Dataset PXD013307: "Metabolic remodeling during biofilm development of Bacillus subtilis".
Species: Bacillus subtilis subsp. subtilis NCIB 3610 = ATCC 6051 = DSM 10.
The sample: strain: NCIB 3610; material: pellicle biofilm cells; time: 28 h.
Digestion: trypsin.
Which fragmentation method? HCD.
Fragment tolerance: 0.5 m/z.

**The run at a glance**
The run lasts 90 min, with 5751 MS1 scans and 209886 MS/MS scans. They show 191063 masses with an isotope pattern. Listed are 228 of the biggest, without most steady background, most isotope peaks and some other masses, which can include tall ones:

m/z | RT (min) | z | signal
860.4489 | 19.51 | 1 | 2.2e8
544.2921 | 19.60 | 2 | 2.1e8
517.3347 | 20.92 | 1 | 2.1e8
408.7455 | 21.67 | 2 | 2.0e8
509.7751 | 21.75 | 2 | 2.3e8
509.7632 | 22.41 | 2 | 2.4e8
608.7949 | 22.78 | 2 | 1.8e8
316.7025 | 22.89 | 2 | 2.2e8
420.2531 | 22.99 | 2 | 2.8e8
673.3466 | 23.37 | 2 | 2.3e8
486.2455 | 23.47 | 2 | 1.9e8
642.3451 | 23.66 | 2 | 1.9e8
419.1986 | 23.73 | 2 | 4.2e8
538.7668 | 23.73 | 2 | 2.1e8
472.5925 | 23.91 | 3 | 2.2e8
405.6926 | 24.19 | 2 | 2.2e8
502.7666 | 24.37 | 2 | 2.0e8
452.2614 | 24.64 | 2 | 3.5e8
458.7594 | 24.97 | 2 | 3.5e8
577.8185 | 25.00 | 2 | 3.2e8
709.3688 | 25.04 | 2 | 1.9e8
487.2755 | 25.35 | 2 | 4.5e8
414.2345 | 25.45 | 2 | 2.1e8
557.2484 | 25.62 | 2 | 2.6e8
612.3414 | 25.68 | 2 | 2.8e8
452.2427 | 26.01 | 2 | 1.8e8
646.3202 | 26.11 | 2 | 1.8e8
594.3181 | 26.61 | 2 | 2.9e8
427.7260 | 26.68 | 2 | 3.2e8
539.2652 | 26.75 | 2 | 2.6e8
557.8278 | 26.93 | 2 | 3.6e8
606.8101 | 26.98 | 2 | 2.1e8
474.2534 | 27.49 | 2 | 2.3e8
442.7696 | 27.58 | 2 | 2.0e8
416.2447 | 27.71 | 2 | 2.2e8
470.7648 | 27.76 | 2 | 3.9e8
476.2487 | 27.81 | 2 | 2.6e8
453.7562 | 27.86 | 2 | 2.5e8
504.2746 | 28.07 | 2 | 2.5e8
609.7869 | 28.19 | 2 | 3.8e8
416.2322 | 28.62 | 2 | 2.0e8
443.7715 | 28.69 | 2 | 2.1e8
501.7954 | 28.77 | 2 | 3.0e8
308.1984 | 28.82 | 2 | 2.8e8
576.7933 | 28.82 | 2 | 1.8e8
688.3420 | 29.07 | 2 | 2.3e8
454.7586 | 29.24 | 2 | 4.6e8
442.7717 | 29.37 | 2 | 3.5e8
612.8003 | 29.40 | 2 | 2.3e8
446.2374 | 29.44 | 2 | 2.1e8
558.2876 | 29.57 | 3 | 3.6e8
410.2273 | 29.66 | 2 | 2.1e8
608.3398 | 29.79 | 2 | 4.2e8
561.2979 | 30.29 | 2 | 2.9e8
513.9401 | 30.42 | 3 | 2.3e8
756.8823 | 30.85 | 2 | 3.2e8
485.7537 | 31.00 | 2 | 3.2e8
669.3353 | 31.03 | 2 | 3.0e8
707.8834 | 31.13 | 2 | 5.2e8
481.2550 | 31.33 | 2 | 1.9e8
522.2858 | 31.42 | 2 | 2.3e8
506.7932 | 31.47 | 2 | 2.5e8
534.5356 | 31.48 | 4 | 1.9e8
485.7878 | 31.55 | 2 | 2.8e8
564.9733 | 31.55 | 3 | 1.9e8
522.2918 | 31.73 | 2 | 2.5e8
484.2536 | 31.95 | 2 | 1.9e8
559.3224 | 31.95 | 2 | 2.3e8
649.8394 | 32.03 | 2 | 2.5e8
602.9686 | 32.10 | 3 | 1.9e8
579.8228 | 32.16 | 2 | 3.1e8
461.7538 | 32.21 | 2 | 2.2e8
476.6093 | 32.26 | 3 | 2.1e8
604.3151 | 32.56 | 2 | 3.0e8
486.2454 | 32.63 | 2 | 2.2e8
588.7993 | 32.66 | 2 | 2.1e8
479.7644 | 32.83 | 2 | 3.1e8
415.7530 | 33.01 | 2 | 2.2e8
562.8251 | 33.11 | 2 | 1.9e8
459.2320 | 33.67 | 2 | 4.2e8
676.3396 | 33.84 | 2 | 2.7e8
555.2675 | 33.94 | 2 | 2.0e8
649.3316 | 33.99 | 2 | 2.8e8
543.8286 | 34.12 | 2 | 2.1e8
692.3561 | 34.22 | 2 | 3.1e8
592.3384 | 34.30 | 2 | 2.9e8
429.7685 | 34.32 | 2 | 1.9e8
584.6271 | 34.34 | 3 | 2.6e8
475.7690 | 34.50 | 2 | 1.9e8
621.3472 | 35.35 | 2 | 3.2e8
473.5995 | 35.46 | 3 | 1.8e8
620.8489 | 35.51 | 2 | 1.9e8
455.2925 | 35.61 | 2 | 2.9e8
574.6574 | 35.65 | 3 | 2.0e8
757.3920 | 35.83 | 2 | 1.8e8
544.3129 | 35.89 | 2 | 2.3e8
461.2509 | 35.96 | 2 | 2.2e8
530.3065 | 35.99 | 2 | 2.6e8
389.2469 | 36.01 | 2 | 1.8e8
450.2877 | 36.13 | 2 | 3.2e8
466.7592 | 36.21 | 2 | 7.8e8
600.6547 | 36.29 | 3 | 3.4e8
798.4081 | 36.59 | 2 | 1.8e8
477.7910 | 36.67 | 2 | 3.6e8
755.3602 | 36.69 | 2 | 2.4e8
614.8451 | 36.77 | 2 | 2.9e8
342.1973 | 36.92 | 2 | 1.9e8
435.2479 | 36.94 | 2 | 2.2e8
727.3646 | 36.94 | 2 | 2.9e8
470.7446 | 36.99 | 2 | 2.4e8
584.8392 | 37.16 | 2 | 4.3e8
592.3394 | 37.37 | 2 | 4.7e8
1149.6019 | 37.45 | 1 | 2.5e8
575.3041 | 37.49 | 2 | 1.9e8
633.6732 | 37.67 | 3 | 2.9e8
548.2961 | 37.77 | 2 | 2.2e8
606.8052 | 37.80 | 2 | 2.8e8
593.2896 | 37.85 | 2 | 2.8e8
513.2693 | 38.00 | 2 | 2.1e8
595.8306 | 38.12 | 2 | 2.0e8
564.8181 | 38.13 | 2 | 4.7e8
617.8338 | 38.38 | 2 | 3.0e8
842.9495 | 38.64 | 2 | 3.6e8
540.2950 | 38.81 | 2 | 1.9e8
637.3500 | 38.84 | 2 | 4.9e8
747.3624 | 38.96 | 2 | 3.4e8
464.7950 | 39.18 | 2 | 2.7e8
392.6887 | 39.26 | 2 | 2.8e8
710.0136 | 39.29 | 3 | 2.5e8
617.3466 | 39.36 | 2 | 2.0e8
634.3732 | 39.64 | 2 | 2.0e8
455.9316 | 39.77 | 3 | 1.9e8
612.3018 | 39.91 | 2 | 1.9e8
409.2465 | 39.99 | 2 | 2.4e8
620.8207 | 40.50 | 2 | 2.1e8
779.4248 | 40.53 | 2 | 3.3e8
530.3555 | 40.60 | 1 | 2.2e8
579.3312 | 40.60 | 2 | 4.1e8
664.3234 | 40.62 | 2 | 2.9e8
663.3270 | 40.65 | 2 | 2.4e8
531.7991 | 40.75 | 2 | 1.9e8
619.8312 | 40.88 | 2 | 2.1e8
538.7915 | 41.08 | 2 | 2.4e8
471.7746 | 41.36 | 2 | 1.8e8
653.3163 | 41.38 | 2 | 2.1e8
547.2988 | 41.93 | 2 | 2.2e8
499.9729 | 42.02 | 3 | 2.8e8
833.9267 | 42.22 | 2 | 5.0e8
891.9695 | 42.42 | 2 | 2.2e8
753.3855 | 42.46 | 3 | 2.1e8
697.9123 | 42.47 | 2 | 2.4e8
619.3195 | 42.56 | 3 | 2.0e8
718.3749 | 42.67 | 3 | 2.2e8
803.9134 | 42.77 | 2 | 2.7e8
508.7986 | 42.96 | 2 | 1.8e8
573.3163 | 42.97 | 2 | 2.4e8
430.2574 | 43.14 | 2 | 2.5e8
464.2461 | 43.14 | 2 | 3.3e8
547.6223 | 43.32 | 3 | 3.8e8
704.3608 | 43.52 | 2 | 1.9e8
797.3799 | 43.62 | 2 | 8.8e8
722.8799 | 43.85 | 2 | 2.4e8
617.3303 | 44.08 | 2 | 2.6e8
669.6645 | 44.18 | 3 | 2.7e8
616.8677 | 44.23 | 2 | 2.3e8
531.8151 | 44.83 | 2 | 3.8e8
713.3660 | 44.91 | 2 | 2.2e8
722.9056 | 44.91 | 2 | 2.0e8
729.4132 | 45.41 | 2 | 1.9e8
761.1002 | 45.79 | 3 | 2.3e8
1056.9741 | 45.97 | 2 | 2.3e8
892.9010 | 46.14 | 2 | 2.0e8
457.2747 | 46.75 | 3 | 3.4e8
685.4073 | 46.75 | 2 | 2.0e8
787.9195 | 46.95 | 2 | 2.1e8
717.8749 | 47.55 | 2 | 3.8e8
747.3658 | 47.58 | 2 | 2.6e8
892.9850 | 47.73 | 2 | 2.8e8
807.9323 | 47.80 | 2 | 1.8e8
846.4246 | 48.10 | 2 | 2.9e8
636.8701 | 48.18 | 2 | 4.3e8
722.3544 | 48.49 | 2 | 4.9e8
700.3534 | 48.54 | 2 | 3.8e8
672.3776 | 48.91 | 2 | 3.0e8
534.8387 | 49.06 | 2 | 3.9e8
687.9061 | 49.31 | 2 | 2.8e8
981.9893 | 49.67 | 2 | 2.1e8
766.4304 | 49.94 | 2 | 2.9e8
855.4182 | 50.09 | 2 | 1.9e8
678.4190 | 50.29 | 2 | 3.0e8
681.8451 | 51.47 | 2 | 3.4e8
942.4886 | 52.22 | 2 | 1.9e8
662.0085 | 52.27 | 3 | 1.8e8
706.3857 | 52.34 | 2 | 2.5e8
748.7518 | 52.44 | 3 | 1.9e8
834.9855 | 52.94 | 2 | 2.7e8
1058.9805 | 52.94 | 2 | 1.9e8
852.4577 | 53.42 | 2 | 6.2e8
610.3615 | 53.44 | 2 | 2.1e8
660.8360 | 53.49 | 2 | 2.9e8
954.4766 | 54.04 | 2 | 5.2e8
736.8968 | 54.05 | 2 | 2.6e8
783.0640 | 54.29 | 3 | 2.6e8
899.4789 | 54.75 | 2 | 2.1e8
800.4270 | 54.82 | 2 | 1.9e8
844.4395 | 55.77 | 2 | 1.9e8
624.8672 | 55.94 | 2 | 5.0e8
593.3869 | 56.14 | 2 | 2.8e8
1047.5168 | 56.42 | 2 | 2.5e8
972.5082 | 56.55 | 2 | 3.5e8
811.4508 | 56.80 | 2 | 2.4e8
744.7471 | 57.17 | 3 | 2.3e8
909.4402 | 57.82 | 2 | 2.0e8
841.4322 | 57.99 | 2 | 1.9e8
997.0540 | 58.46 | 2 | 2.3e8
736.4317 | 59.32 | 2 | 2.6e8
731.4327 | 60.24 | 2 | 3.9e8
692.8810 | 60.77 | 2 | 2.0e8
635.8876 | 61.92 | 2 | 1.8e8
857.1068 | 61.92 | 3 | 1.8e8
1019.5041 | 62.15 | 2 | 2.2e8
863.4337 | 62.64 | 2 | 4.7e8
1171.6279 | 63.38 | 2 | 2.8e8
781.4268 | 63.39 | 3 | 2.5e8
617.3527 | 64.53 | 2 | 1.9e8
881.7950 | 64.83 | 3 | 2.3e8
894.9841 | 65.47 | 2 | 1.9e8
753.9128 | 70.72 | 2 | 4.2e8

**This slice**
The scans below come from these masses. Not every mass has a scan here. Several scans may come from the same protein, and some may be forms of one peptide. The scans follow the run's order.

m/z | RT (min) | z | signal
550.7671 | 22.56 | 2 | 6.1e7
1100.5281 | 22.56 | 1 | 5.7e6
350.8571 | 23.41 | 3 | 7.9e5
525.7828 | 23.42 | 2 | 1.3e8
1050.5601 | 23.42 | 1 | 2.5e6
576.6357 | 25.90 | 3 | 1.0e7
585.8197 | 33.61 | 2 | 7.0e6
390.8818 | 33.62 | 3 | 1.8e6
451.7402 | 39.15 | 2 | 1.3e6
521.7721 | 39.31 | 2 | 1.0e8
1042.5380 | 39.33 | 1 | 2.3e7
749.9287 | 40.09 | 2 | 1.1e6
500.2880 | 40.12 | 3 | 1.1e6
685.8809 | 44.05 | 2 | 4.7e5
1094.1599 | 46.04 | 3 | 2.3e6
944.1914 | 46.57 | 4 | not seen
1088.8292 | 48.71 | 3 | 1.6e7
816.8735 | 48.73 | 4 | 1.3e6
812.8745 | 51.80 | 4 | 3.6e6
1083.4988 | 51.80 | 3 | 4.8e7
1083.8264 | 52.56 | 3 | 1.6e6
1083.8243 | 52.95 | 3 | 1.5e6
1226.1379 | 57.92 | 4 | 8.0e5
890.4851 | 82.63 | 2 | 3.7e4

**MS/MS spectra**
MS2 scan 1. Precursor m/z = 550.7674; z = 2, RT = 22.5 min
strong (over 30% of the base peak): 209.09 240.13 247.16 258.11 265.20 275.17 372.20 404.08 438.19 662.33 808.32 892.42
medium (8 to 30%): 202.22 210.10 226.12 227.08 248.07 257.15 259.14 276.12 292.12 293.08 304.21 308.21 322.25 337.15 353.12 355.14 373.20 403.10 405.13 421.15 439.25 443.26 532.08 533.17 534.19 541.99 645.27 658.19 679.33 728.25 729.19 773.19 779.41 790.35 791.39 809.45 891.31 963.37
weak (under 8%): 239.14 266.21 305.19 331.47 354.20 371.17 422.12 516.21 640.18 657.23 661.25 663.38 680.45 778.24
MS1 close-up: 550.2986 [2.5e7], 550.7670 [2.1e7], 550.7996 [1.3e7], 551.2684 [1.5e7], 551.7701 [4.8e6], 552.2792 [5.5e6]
Possible identities:
#1 EYEQIYQK (99%)
Source protein: Oligopeptide-binding protein AppA (appA, P42061)
Peaks accounted for: 257.15 y2-H2O | 258.11 y2-NH3 | 265.20 a2 | 275.17 y2 | 293.08 b2 | 404.08 b3-H2O | 421.15 y3-NH3 | 422.12 b3 | 438.19 y3 | 439.25 y3 isotope | 532.08 b4-H2O | 541.99 precursor-H2O^2+ | 645.27 b5-H2O | 661.25 y5-H2O | 662.33 y5-NH3 | 679.33 y5 | 680.45 y5 isotope | 790.35 y6-H2O | 808.32 y6 | 809.45 y6 isotope

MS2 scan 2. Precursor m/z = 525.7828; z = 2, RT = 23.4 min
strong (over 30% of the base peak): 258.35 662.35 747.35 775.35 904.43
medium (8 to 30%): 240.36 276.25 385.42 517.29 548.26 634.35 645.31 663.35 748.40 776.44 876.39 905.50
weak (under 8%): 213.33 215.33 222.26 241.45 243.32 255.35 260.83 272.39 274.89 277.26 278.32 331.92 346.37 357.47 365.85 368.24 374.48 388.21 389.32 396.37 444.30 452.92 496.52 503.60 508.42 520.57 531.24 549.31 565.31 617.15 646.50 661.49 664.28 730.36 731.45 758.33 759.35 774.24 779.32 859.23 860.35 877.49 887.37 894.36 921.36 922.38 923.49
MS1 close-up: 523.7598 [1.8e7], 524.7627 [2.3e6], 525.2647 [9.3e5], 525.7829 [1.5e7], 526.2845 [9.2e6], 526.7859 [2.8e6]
Possible identities:
#1 RDLYNIEK (99%)
Source protein: Oligopeptide-binding protein AppA (appA, P42061)
Peaks accounted for: 255.35 b2-NH3 | 272.39 b2 | 276.25 y2 | 357.47 a3 | 385.42 b3 | 389.32 y3 | 548.26 b4 | 549.31 b4 isotope | 634.35 a5 | 645.31 b5-NH3 | 646.50 b5-NH3 isotope | 662.35 b5 | 663.35 b5 isotope | 758.33 b6-NH3 | 759.35 b6-NH3 isotope | 775.35 b6 | 776.44 b6 isotope | 876.39 y7-H2O or a7 | 887.37 b7-NH3 | 904.43 b7 | 905.50 b7 isotope

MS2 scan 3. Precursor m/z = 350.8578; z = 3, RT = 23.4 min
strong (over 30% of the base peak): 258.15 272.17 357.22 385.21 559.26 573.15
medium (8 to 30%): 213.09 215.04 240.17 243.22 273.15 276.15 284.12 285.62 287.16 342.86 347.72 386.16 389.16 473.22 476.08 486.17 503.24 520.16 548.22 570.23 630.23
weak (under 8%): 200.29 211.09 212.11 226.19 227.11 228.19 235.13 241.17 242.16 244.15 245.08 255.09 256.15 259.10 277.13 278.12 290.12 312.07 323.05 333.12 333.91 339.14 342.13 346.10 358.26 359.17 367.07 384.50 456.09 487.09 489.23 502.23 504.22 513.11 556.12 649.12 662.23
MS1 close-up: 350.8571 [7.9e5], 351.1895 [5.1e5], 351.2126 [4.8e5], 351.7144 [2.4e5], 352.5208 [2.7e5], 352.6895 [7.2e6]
The same neutral mass as scan 2, at another charge and at about the same time. Shared peaks include that scan's b2, b3, b4, b5, y2 and y3.
Possible identities:
#1 RDLYNIEK (98%)
Source protein: Oligopeptide-binding protein AppA (appA, P42061)
Peaks accounted for: 255.09 b2-NH3 | 258.15 y2-H2O | 272.17 b2 | 276.15 y2 | 357.22 a3 | 385.21 b3 | 386.16 b3 isotope | 389.16 y3 | 503.24 y4 | 504.22 y4 isotope | 548.22 b4 | 662.23 b5

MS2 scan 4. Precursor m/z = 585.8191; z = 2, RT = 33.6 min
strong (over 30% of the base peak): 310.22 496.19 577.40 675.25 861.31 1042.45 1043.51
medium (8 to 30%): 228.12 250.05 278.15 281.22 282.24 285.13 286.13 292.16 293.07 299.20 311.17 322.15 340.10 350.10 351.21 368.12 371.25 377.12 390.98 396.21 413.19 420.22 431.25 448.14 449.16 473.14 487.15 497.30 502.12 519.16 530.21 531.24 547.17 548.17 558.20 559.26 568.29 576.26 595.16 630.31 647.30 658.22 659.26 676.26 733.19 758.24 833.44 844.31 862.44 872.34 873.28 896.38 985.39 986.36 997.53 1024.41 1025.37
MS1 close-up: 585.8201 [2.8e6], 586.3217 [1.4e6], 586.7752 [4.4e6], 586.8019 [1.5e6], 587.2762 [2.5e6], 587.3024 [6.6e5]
Possible identities:
#1 KGLNYVWYK (99%)
Source protein: Oligopeptide-binding protein AppA (appA, P42061)
Peaks accounted for: 299.20 b3 | 310.22 y2 | 413.19 b4 | 496.19 y3 | 497.30 y3 isotope | 558.20 b5-H2O | 576.26 b5 | 595.16 y4 | 658.22 b6-NH3 | 659.26 b6-NH3 isotope | 675.25 b6 | 676.26 b6 isotope | 758.24 y5 | 844.31 b7-NH3 | 861.31 b7 | 862.44 b7 isotope | 872.34 y6 | 873.28 y6 isotope | 985.39 y7 | 986.36 y7 isotope | 1024.41 b8 | 1042.45 y8 | 1043.51 y8 isotope

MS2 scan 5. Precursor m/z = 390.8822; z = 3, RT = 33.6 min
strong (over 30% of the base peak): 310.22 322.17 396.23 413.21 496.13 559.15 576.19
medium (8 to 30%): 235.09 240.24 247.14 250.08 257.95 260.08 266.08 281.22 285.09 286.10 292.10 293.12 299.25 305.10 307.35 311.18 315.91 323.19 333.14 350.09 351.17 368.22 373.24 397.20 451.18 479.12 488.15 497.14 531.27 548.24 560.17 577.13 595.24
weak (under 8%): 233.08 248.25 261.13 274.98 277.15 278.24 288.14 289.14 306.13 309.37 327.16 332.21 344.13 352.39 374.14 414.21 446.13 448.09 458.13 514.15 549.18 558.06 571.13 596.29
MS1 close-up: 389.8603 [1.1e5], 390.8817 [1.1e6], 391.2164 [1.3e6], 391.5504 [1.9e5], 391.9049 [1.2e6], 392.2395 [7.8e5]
The same neutral mass as scan 4, at another charge and at about the same time. The peaks in common include that scan's b3, b4, b5, y2, y3 and y4.
Possible identities:
#1 KGLNYVWYK (95%)
Source protein: Oligopeptide-binding protein AppA (appA, P42061)
Peaks accounted for: 299.25 b3 | 310.22 y2 | 413.21 b4 | 414.21 b4 isotope | 496.13 y3 | 497.14 y3 isotope | 576.19 b5 | 577.13 b5 isotope | 595.24 y4 | 596.29 y4 isotope

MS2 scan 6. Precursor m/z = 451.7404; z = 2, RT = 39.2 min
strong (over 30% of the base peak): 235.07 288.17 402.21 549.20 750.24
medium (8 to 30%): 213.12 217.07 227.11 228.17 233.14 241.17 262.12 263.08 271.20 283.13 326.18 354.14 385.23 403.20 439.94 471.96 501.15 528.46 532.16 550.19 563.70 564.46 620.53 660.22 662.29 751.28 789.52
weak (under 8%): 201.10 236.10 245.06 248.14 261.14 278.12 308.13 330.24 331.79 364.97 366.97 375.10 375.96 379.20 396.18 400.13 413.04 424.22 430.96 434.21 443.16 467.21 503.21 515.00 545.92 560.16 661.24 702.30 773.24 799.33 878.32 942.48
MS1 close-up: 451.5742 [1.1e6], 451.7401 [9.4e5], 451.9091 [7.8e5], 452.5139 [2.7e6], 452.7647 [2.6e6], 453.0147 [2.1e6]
Possible identities: none found

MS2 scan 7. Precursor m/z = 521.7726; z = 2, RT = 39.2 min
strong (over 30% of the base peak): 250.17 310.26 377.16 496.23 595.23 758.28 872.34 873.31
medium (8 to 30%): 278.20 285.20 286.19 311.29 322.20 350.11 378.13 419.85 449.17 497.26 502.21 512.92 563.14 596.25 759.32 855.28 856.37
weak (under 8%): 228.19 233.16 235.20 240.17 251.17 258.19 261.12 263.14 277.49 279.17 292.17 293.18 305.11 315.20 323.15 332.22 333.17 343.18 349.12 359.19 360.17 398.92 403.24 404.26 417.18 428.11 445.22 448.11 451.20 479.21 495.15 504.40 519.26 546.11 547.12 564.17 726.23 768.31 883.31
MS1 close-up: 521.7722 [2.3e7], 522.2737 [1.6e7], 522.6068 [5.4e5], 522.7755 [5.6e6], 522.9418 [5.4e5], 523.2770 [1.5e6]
Relative to scan 4, this peptide measures about 128.09 Da lighter. The peaks in common include scan 4's y2, y3, y4, y5 and y6. Shifted by that mass: that scan's b4 to 285.20 (b3 here), b5 to 448.11 (b4 here).
Possible identities:
#1 GLNYVWYK (99%)
Source protein: Oligopeptide-binding protein AppA (appA, P42061)
Peaks accounted for: 285.20 b3 | 292.17 y2-H2O | 310.26 y2 | 448.11 b4 | 479.21 y3-NH3 | 496.23 y3 | 497.26 y3 isotope | 512.92 precursor-H2O^2+ | 519.26 a5 | 595.23 y4 | 596.25 y4 isotope | 758.28 y5 | 759.32 y5 isotope | 855.28 y6-NH3 | 856.37 y6-NH3 isotope | 872.34 y6 | 873.31 y6 isotope

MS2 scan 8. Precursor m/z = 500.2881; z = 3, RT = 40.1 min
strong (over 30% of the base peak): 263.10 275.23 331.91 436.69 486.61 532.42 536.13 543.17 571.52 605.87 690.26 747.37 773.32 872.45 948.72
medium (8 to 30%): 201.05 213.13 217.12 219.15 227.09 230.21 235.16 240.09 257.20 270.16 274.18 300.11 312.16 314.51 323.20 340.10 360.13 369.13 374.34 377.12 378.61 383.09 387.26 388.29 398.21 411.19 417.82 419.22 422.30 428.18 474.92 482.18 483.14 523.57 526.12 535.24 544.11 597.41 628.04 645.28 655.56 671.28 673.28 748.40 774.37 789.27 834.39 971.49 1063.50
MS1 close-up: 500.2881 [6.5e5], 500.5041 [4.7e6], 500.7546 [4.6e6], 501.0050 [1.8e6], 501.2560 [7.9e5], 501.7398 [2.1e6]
Possible identities:
#1 EDIAVVVQEQLKK (99%)
Source protein: Oligopeptide-binding protein AppA (appA, P42061)
Peaks accounted for: 217.12 a2 | 227.09 b2-H2O | 257.20 y2-H2O | 275.23 y2 | 323.20 y5^2+ | 340.10 b3-H2O | 387.26 y6^2+ | 411.19 b4-H2O | 436.69 y7^2+ | 486.61 y8^2+ | 536.13 y9^2+ | 571.52 y10^2+ | 628.04 y11^2+ | 645.28 y5 | 773.32 y6 | 774.37 y6 isotope | 872.45 y7 | 971.49 y8

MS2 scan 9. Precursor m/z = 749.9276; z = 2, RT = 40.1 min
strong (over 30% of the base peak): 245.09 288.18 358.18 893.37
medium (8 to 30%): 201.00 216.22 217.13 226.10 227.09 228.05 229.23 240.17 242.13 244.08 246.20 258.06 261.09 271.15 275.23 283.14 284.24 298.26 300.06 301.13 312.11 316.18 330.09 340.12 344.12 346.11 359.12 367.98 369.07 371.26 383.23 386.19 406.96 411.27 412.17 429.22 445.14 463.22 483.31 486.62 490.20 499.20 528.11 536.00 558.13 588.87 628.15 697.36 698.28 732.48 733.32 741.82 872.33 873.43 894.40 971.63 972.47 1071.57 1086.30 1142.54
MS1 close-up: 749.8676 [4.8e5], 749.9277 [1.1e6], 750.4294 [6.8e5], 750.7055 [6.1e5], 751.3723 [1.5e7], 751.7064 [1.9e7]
The same neutral mass as scan 8, in a different charge state and at about the same time. Recurring here: that scan's y2, y8, y9^2+ and y11^2+.
Possible identities:
#1 EDIAVVVQEQLKK (99%)
Source protein: Oligopeptide-binding protein AppA (appA, P42061)
Peaks accounted for: 227.09 b2-H2O | 245.09 b2 | 275.23 y2 | 330.09 a3 | 340.12 b3-H2O | 358.18 b3 | 371.26 y3-NH3 | 411.27 b4-H2O | 429.22 b4 | 536.00 y9^2+ | 628.15 y11^2+ | 971.63 y8

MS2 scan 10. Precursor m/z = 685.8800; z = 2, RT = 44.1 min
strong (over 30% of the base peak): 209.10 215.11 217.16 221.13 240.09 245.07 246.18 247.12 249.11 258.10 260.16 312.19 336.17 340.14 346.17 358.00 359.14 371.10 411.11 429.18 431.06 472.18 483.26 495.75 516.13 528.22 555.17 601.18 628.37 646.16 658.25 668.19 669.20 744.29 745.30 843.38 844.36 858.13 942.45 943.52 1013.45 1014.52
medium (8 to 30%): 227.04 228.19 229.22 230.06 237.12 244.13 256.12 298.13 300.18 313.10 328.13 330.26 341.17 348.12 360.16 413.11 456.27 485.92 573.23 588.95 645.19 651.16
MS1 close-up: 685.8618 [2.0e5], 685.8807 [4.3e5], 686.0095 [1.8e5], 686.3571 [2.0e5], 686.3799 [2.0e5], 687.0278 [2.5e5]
Relative to scan 9, the neutral mass is about 128.10 Da lighter. Recurring here: scan 9's b2, b3 and b4. Shifted by that mass: that scan's y8 to 843.38 (y7 here).
Possible identities:
#1 EDIAVVVQEQLK (99%)
Source protein: Oligopeptide-binding protein AppA (appA, P42061)
Peaks accounted for: 217.16 a2 | 227.04 b2-H2O | 245.07 b2 | 260.16 y2 | 330.26 a3 | 340.14 b3-H2O | 358.00 b3 | 411.11 b4-H2O | 429.18 b4 | 528.22 b5 | 645.19 y5 | 744.29 y6 | 843.38 y7 | 942.45 y8 | 1013.45 y9

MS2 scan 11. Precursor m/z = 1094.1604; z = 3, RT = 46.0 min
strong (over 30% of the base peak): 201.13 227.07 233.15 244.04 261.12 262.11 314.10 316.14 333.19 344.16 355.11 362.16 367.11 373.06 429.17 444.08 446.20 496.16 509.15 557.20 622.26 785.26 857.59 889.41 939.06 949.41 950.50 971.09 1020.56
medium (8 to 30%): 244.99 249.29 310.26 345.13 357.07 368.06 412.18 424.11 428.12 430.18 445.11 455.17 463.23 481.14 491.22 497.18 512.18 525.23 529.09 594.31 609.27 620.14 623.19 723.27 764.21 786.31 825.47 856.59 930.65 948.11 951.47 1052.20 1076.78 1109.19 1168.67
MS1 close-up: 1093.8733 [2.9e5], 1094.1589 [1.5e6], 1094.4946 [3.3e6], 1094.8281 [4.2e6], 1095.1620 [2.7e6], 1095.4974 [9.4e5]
Possible identities:
#1 IAEDQPYTFLYYPNNHM(ox)AM(ox)PENLEGYK (90%)
Source protein: Oligopeptide-binding protein AppA (appA, P42061)
Peaks accounted for: 310.26 y2 | 314.10 b3 | 362.16 y6^2+ | 367.11 y3 | 368.06 y3 isotope | 429.17 b4 | 430.18 b4 isotope | 496.16 y4 | 497.18 y4 isotope | 557.20 b5 | 609.27 y5 | 723.27 y6 | 949.41 y8 | 950.50 y8 isotope | 1052.20 y17^2+

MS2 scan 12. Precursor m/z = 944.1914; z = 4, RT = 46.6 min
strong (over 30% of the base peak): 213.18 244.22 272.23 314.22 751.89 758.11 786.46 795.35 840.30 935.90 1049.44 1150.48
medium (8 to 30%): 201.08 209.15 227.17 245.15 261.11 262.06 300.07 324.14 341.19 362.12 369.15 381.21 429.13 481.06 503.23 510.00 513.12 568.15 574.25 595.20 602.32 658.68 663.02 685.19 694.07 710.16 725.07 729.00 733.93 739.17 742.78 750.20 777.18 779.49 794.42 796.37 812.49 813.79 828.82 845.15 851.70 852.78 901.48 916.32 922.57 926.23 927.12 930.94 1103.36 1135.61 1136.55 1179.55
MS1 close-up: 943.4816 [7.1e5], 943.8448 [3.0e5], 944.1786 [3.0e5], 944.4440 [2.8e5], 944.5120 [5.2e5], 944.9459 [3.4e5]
Possible identities:
#1 IAEDQPYTFLYYPNNHMAMPENLEGYKYHPK (75%)
Source protein: Oligopeptide-binding protein AppA (appA, P42061), if the peptide is right
Peaks accounted for: 227.17 y2-NH3 | 244.22 y2 | 314.22 b3 | 381.21 y3 | 429.13 b4 | 901.48 b8-NH3 | 1049.44 b17^2+ | 1135.61 y19^2+ | 1150.48 b19^2+

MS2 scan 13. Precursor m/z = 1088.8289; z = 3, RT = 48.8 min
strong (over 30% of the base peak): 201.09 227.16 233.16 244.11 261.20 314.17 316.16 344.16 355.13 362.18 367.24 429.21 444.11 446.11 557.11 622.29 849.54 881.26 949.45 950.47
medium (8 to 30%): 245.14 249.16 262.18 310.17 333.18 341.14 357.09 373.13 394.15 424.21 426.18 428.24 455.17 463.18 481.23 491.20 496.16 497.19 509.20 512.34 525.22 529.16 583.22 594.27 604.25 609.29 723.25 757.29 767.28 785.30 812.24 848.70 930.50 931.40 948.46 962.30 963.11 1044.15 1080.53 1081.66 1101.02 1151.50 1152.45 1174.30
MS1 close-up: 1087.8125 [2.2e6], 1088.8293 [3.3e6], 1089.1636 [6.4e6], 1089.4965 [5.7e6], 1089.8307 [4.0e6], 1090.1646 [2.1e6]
Compared with scan 11, this peptide measures about 15.99 Da lighter. Recurring here: that scan's b5, y2, y3, y4, y5, y6, y6^2+ and y8. Moved by the same mass, divided by the ion's charge: scan 11's y17^2+ to 1044.15.
Possible identities:
#1 IAEDQPYTFLYYPNNHM(ox)AMPENLEGYK (98%)
Source protein: Oligopeptide-binding protein AppA (appA, P42061)
Peaks accounted for: 310.17 y2 | 314.17 b3 | 362.18 y6^2+ | 367.24 y3 | 429.21 b4 | 496.16 y4 | 557.11 b5 | 609.29 y5 | 723.25 y6 | 849.54 b14-H2O^2+ | 881.26 y15^2+ | 949.45 y8 | 950.47 y8 isotope | 962.30 y16^2+ | 1044.15 y17^2+ | 1080.53 y9 | 1081.66 y9 isotope | 1151.50 y10 | 1152.45 y10 isotope | 1174.30 y19^2+

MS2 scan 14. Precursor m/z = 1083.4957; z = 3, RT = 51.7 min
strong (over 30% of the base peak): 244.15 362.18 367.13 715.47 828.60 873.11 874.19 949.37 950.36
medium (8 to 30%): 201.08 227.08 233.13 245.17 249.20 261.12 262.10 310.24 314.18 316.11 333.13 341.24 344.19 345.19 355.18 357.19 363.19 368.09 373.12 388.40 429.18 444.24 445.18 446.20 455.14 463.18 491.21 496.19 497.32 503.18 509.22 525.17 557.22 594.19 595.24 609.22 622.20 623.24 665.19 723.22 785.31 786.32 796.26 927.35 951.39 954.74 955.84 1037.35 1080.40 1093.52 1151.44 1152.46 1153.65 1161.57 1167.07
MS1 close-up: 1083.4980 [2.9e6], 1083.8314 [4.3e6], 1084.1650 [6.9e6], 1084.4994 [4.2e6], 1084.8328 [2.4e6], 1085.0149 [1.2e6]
Against scan 13, this peptide measures about 16.00 Da lighter. Shared peaks include that scan's y3, y4, y5, y6, y6^2+, y8, y9 and y10. Shifted by that mass, divided by the ion's charge: that scan's y15^2+ to 873.11, y16^2+ to 954.74.
Possible identities:
#1 IAEDQPYTFLYYPNNHMAMPENLEGYK (99%)
Source protein: Oligopeptide-binding protein AppA (appA, P42061)
Peaks accounted for: 310.24 y2 | 314.18 b3 | 362.18 y6^2+ | 367.13 y3 | 368.09 y3 isotope | 429.18 b4 | 496.19 y4 | 557.22 b5 | 609.22 y5 | 723.22 y6 | 873.11 y15^2+ | 949.37 y8 | 954.74 y16^2+ | 1080.40 y9 | 1151.44 y10 | 1161.57 b10-NH3

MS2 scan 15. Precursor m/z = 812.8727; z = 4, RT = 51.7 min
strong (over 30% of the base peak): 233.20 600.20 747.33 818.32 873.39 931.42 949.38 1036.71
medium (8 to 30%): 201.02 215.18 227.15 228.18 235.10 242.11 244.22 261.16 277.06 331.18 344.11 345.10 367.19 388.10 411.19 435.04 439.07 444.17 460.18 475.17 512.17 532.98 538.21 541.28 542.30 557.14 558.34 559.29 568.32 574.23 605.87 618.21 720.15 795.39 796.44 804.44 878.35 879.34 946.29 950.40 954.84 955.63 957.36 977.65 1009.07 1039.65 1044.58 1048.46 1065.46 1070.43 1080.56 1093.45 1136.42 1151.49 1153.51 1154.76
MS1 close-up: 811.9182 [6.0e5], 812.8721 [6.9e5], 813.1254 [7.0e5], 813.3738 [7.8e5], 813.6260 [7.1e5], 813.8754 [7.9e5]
Same neutral mass as scan 14, in a different charge state and at about the same time. Shared peaks include that scan's b5, y3, y8, y9, y10, y15^2+ and y16^2+.
Possible identities:
#1 IAEDQPYTFLYYPNNHMAMPENLEGYK (90%)
Source protein: Oligopeptide-binding protein AppA (appA, P42061)
Peaks accounted for: 367.19 y3 | 411.19 b4-H2O | 557.14 b5 | 873.39 y15^2+ | 931.42 y8-H2O | 949.38 y8 | 950.40 y8 isotope | 954.84 y16^2+ | 1048.46 b9-NH3 | 1065.46 b9 | 1080.56 y9 | 1151.49 y10

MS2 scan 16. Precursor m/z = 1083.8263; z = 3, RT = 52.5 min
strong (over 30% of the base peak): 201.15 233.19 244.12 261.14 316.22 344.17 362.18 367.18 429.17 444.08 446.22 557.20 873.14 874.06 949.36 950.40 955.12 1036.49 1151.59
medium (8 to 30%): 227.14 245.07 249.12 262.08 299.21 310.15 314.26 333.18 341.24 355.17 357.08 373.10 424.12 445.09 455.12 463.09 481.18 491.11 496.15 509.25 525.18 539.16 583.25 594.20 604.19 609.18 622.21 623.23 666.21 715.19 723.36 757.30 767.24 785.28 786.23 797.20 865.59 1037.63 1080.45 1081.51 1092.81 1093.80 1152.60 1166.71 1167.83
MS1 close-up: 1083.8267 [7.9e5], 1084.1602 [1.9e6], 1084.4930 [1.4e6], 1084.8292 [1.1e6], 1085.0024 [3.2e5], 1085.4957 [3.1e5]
Against scan 14, this peptide measures about 0.99 Da heavier. Recurring here: scan 14's y5, y6, y6^2+, y8, y9, y10, y15^2+ and y16^2+.
Possible identities:
#1 IAEDQPYTFLYYPN(deam)NHMAMPENLEGYK (65%)
#2 IAEDQPYTFLYYPNN(deam)HMAMPENLEGYK (25%)
The site of the modification is ambiguous.
Source protein: Oligopeptide-binding protein AppA (appA, P42061)
Peaks accounted for, assuming the first: 310.15 y2 | 314.26 b3 | 362.18 y6^2+ | 367.18 y3 | 429.17 b4 | 496.15 y4 | 539.16 b5-H2O | 557.20 b5 | 609.18 y5 | 723.36 y6 | 767.24 y13^2+ | 873.14 y15^2+ | 949.36 y8 | 950.40 y8 isotope | 955.12 y16^2+ | 1036.49 y17^2+ | 1080.45 y9 | 1081.51 y9 isotope | 1151.59 y10 | 1152.60 y10 isotope | 1166.71 y19^2+

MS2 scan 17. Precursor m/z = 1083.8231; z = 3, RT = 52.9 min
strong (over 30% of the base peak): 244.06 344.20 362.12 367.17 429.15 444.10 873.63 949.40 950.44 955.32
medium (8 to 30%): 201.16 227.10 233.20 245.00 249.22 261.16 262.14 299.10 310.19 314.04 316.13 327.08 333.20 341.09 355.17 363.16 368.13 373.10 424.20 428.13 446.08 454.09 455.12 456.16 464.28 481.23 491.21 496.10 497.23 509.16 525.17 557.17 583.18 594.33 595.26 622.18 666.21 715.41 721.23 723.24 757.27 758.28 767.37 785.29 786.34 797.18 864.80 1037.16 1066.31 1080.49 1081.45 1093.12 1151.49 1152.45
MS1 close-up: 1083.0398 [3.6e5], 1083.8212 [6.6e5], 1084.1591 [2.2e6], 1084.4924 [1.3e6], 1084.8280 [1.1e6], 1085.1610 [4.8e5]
Against scan 14, the neutral mass is about 0.98 Da heavier. The peaks in common include scan 14's y2, y3, y4, y6, y6^2+, y8, y9 and y10.
Possible identities:
#1 IAEDQPYTFLYYPN(deam)NHMAMPENLEGYK (70%)
#2 IAEDQPYTFLYYPNN(deam)HMAMPENLEGYK (25%)
The site of the modification is ambiguous.
Source protein: Oligopeptide-binding protein AppA (appA, P42061)
Peaks accounted for, assuming the first: 310.19 y2 | 314.04 b3 | 362.12 y6^2+ | 367.17 y3 | 368.13 y3 isotope | 429.15 b4 | 496.10 y4 | 557.17 b5 | 723.24 y6 | 767.37 y13^2+ | 873.63 y15^2+ | 949.40 y8 | 950.44 y8 isotope | 955.32 y16^2+ | 1080.49 y9 | 1081.45 y9 isotope | 1093.12 y18^2+ | 1151.49 y10 | 1152.45 y10 isotope

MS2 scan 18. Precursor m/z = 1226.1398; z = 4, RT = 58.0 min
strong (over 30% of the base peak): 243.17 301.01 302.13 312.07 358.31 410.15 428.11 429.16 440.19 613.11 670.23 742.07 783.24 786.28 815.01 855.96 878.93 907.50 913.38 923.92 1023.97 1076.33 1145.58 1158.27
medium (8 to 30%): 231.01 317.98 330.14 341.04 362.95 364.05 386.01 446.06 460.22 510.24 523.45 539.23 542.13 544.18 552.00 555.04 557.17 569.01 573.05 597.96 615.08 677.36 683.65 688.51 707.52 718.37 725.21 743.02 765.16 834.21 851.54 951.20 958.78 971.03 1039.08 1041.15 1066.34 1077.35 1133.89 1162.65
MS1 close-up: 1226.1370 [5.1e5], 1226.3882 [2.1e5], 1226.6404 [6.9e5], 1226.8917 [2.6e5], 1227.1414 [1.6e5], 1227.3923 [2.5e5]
Possible identities: unidentified

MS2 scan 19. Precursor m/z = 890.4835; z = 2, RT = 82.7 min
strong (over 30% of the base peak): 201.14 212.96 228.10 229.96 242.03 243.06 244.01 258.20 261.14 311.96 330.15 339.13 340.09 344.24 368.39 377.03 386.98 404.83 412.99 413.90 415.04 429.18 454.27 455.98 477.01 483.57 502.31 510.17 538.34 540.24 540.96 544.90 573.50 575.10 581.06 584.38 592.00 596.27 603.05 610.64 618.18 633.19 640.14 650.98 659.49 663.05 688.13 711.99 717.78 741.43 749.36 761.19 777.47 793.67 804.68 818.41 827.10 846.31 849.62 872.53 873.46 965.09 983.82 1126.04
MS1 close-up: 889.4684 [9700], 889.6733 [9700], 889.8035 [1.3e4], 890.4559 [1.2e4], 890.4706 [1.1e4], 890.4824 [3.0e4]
Possible identities: none found

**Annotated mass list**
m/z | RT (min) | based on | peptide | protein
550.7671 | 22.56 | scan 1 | EYEQIYQK | appA
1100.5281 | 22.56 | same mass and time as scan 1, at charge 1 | EYEQIYQK | appA
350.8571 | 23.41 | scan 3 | RDLYNIEK | appA
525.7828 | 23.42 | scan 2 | RDLYNIEK | appA
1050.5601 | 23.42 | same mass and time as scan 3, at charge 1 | RDLYNIEK | appA
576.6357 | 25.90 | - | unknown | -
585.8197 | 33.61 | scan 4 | KGLNYVWYK | appA
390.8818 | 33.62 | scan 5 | KGLNYVWYK | appA
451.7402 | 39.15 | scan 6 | unknown | -
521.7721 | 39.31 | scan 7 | GLNYVWYK | appA
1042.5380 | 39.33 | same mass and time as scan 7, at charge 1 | GLNYVWYK | appA
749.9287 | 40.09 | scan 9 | EDIAVVVQEQLKK | appA
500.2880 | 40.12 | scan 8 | EDIAVVVQEQLKK | appA
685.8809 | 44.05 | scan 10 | EDIAVVVQEQLK | appA
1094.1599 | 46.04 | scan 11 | IAEDQPYTFLYYPNNHM(ox)AM(ox)PENLEGYK | appA
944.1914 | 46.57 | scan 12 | IAEDQPYTFLYYPNNHMAMPENLEGYKYHPK (uncertain) | appA, if the peptide is right
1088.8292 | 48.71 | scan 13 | IAEDQPYTFLYYPNNHM(ox)AMPENLEGYK | appA
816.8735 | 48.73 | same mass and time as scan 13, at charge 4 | IAEDQPYTFLYYPNNHM(ox)AMPENLEGYK | appA
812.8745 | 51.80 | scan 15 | IAEDQPYTFLYYPNNHMAMPENLEGYK | appA
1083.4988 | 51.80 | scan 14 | IAEDQPYTFLYYPNNHMAMPENLEGYK | appA
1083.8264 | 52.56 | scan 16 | IAEDQPYTFLYYPN(deam)NHMAMPENLEGYK (site uncertain) | appA
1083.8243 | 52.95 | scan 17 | IAEDQPYTFLYYPN(deam)NHMAMPENLEGYK (site uncertain) | appA
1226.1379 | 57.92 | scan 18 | unknown | -
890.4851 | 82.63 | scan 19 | unknown | -

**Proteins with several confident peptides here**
- Scans 1, 2, 3, 4, 5, 7, 8, 9, 10, 11, 13, 14, 15, 16 and 17: 7 peptides of Oligopeptide-binding protein AppA (appA, P42061). These scans cover residues 397-409, 461-469, 492-526 and 531-538 of its 543 residues. Scan 12 may belong here too.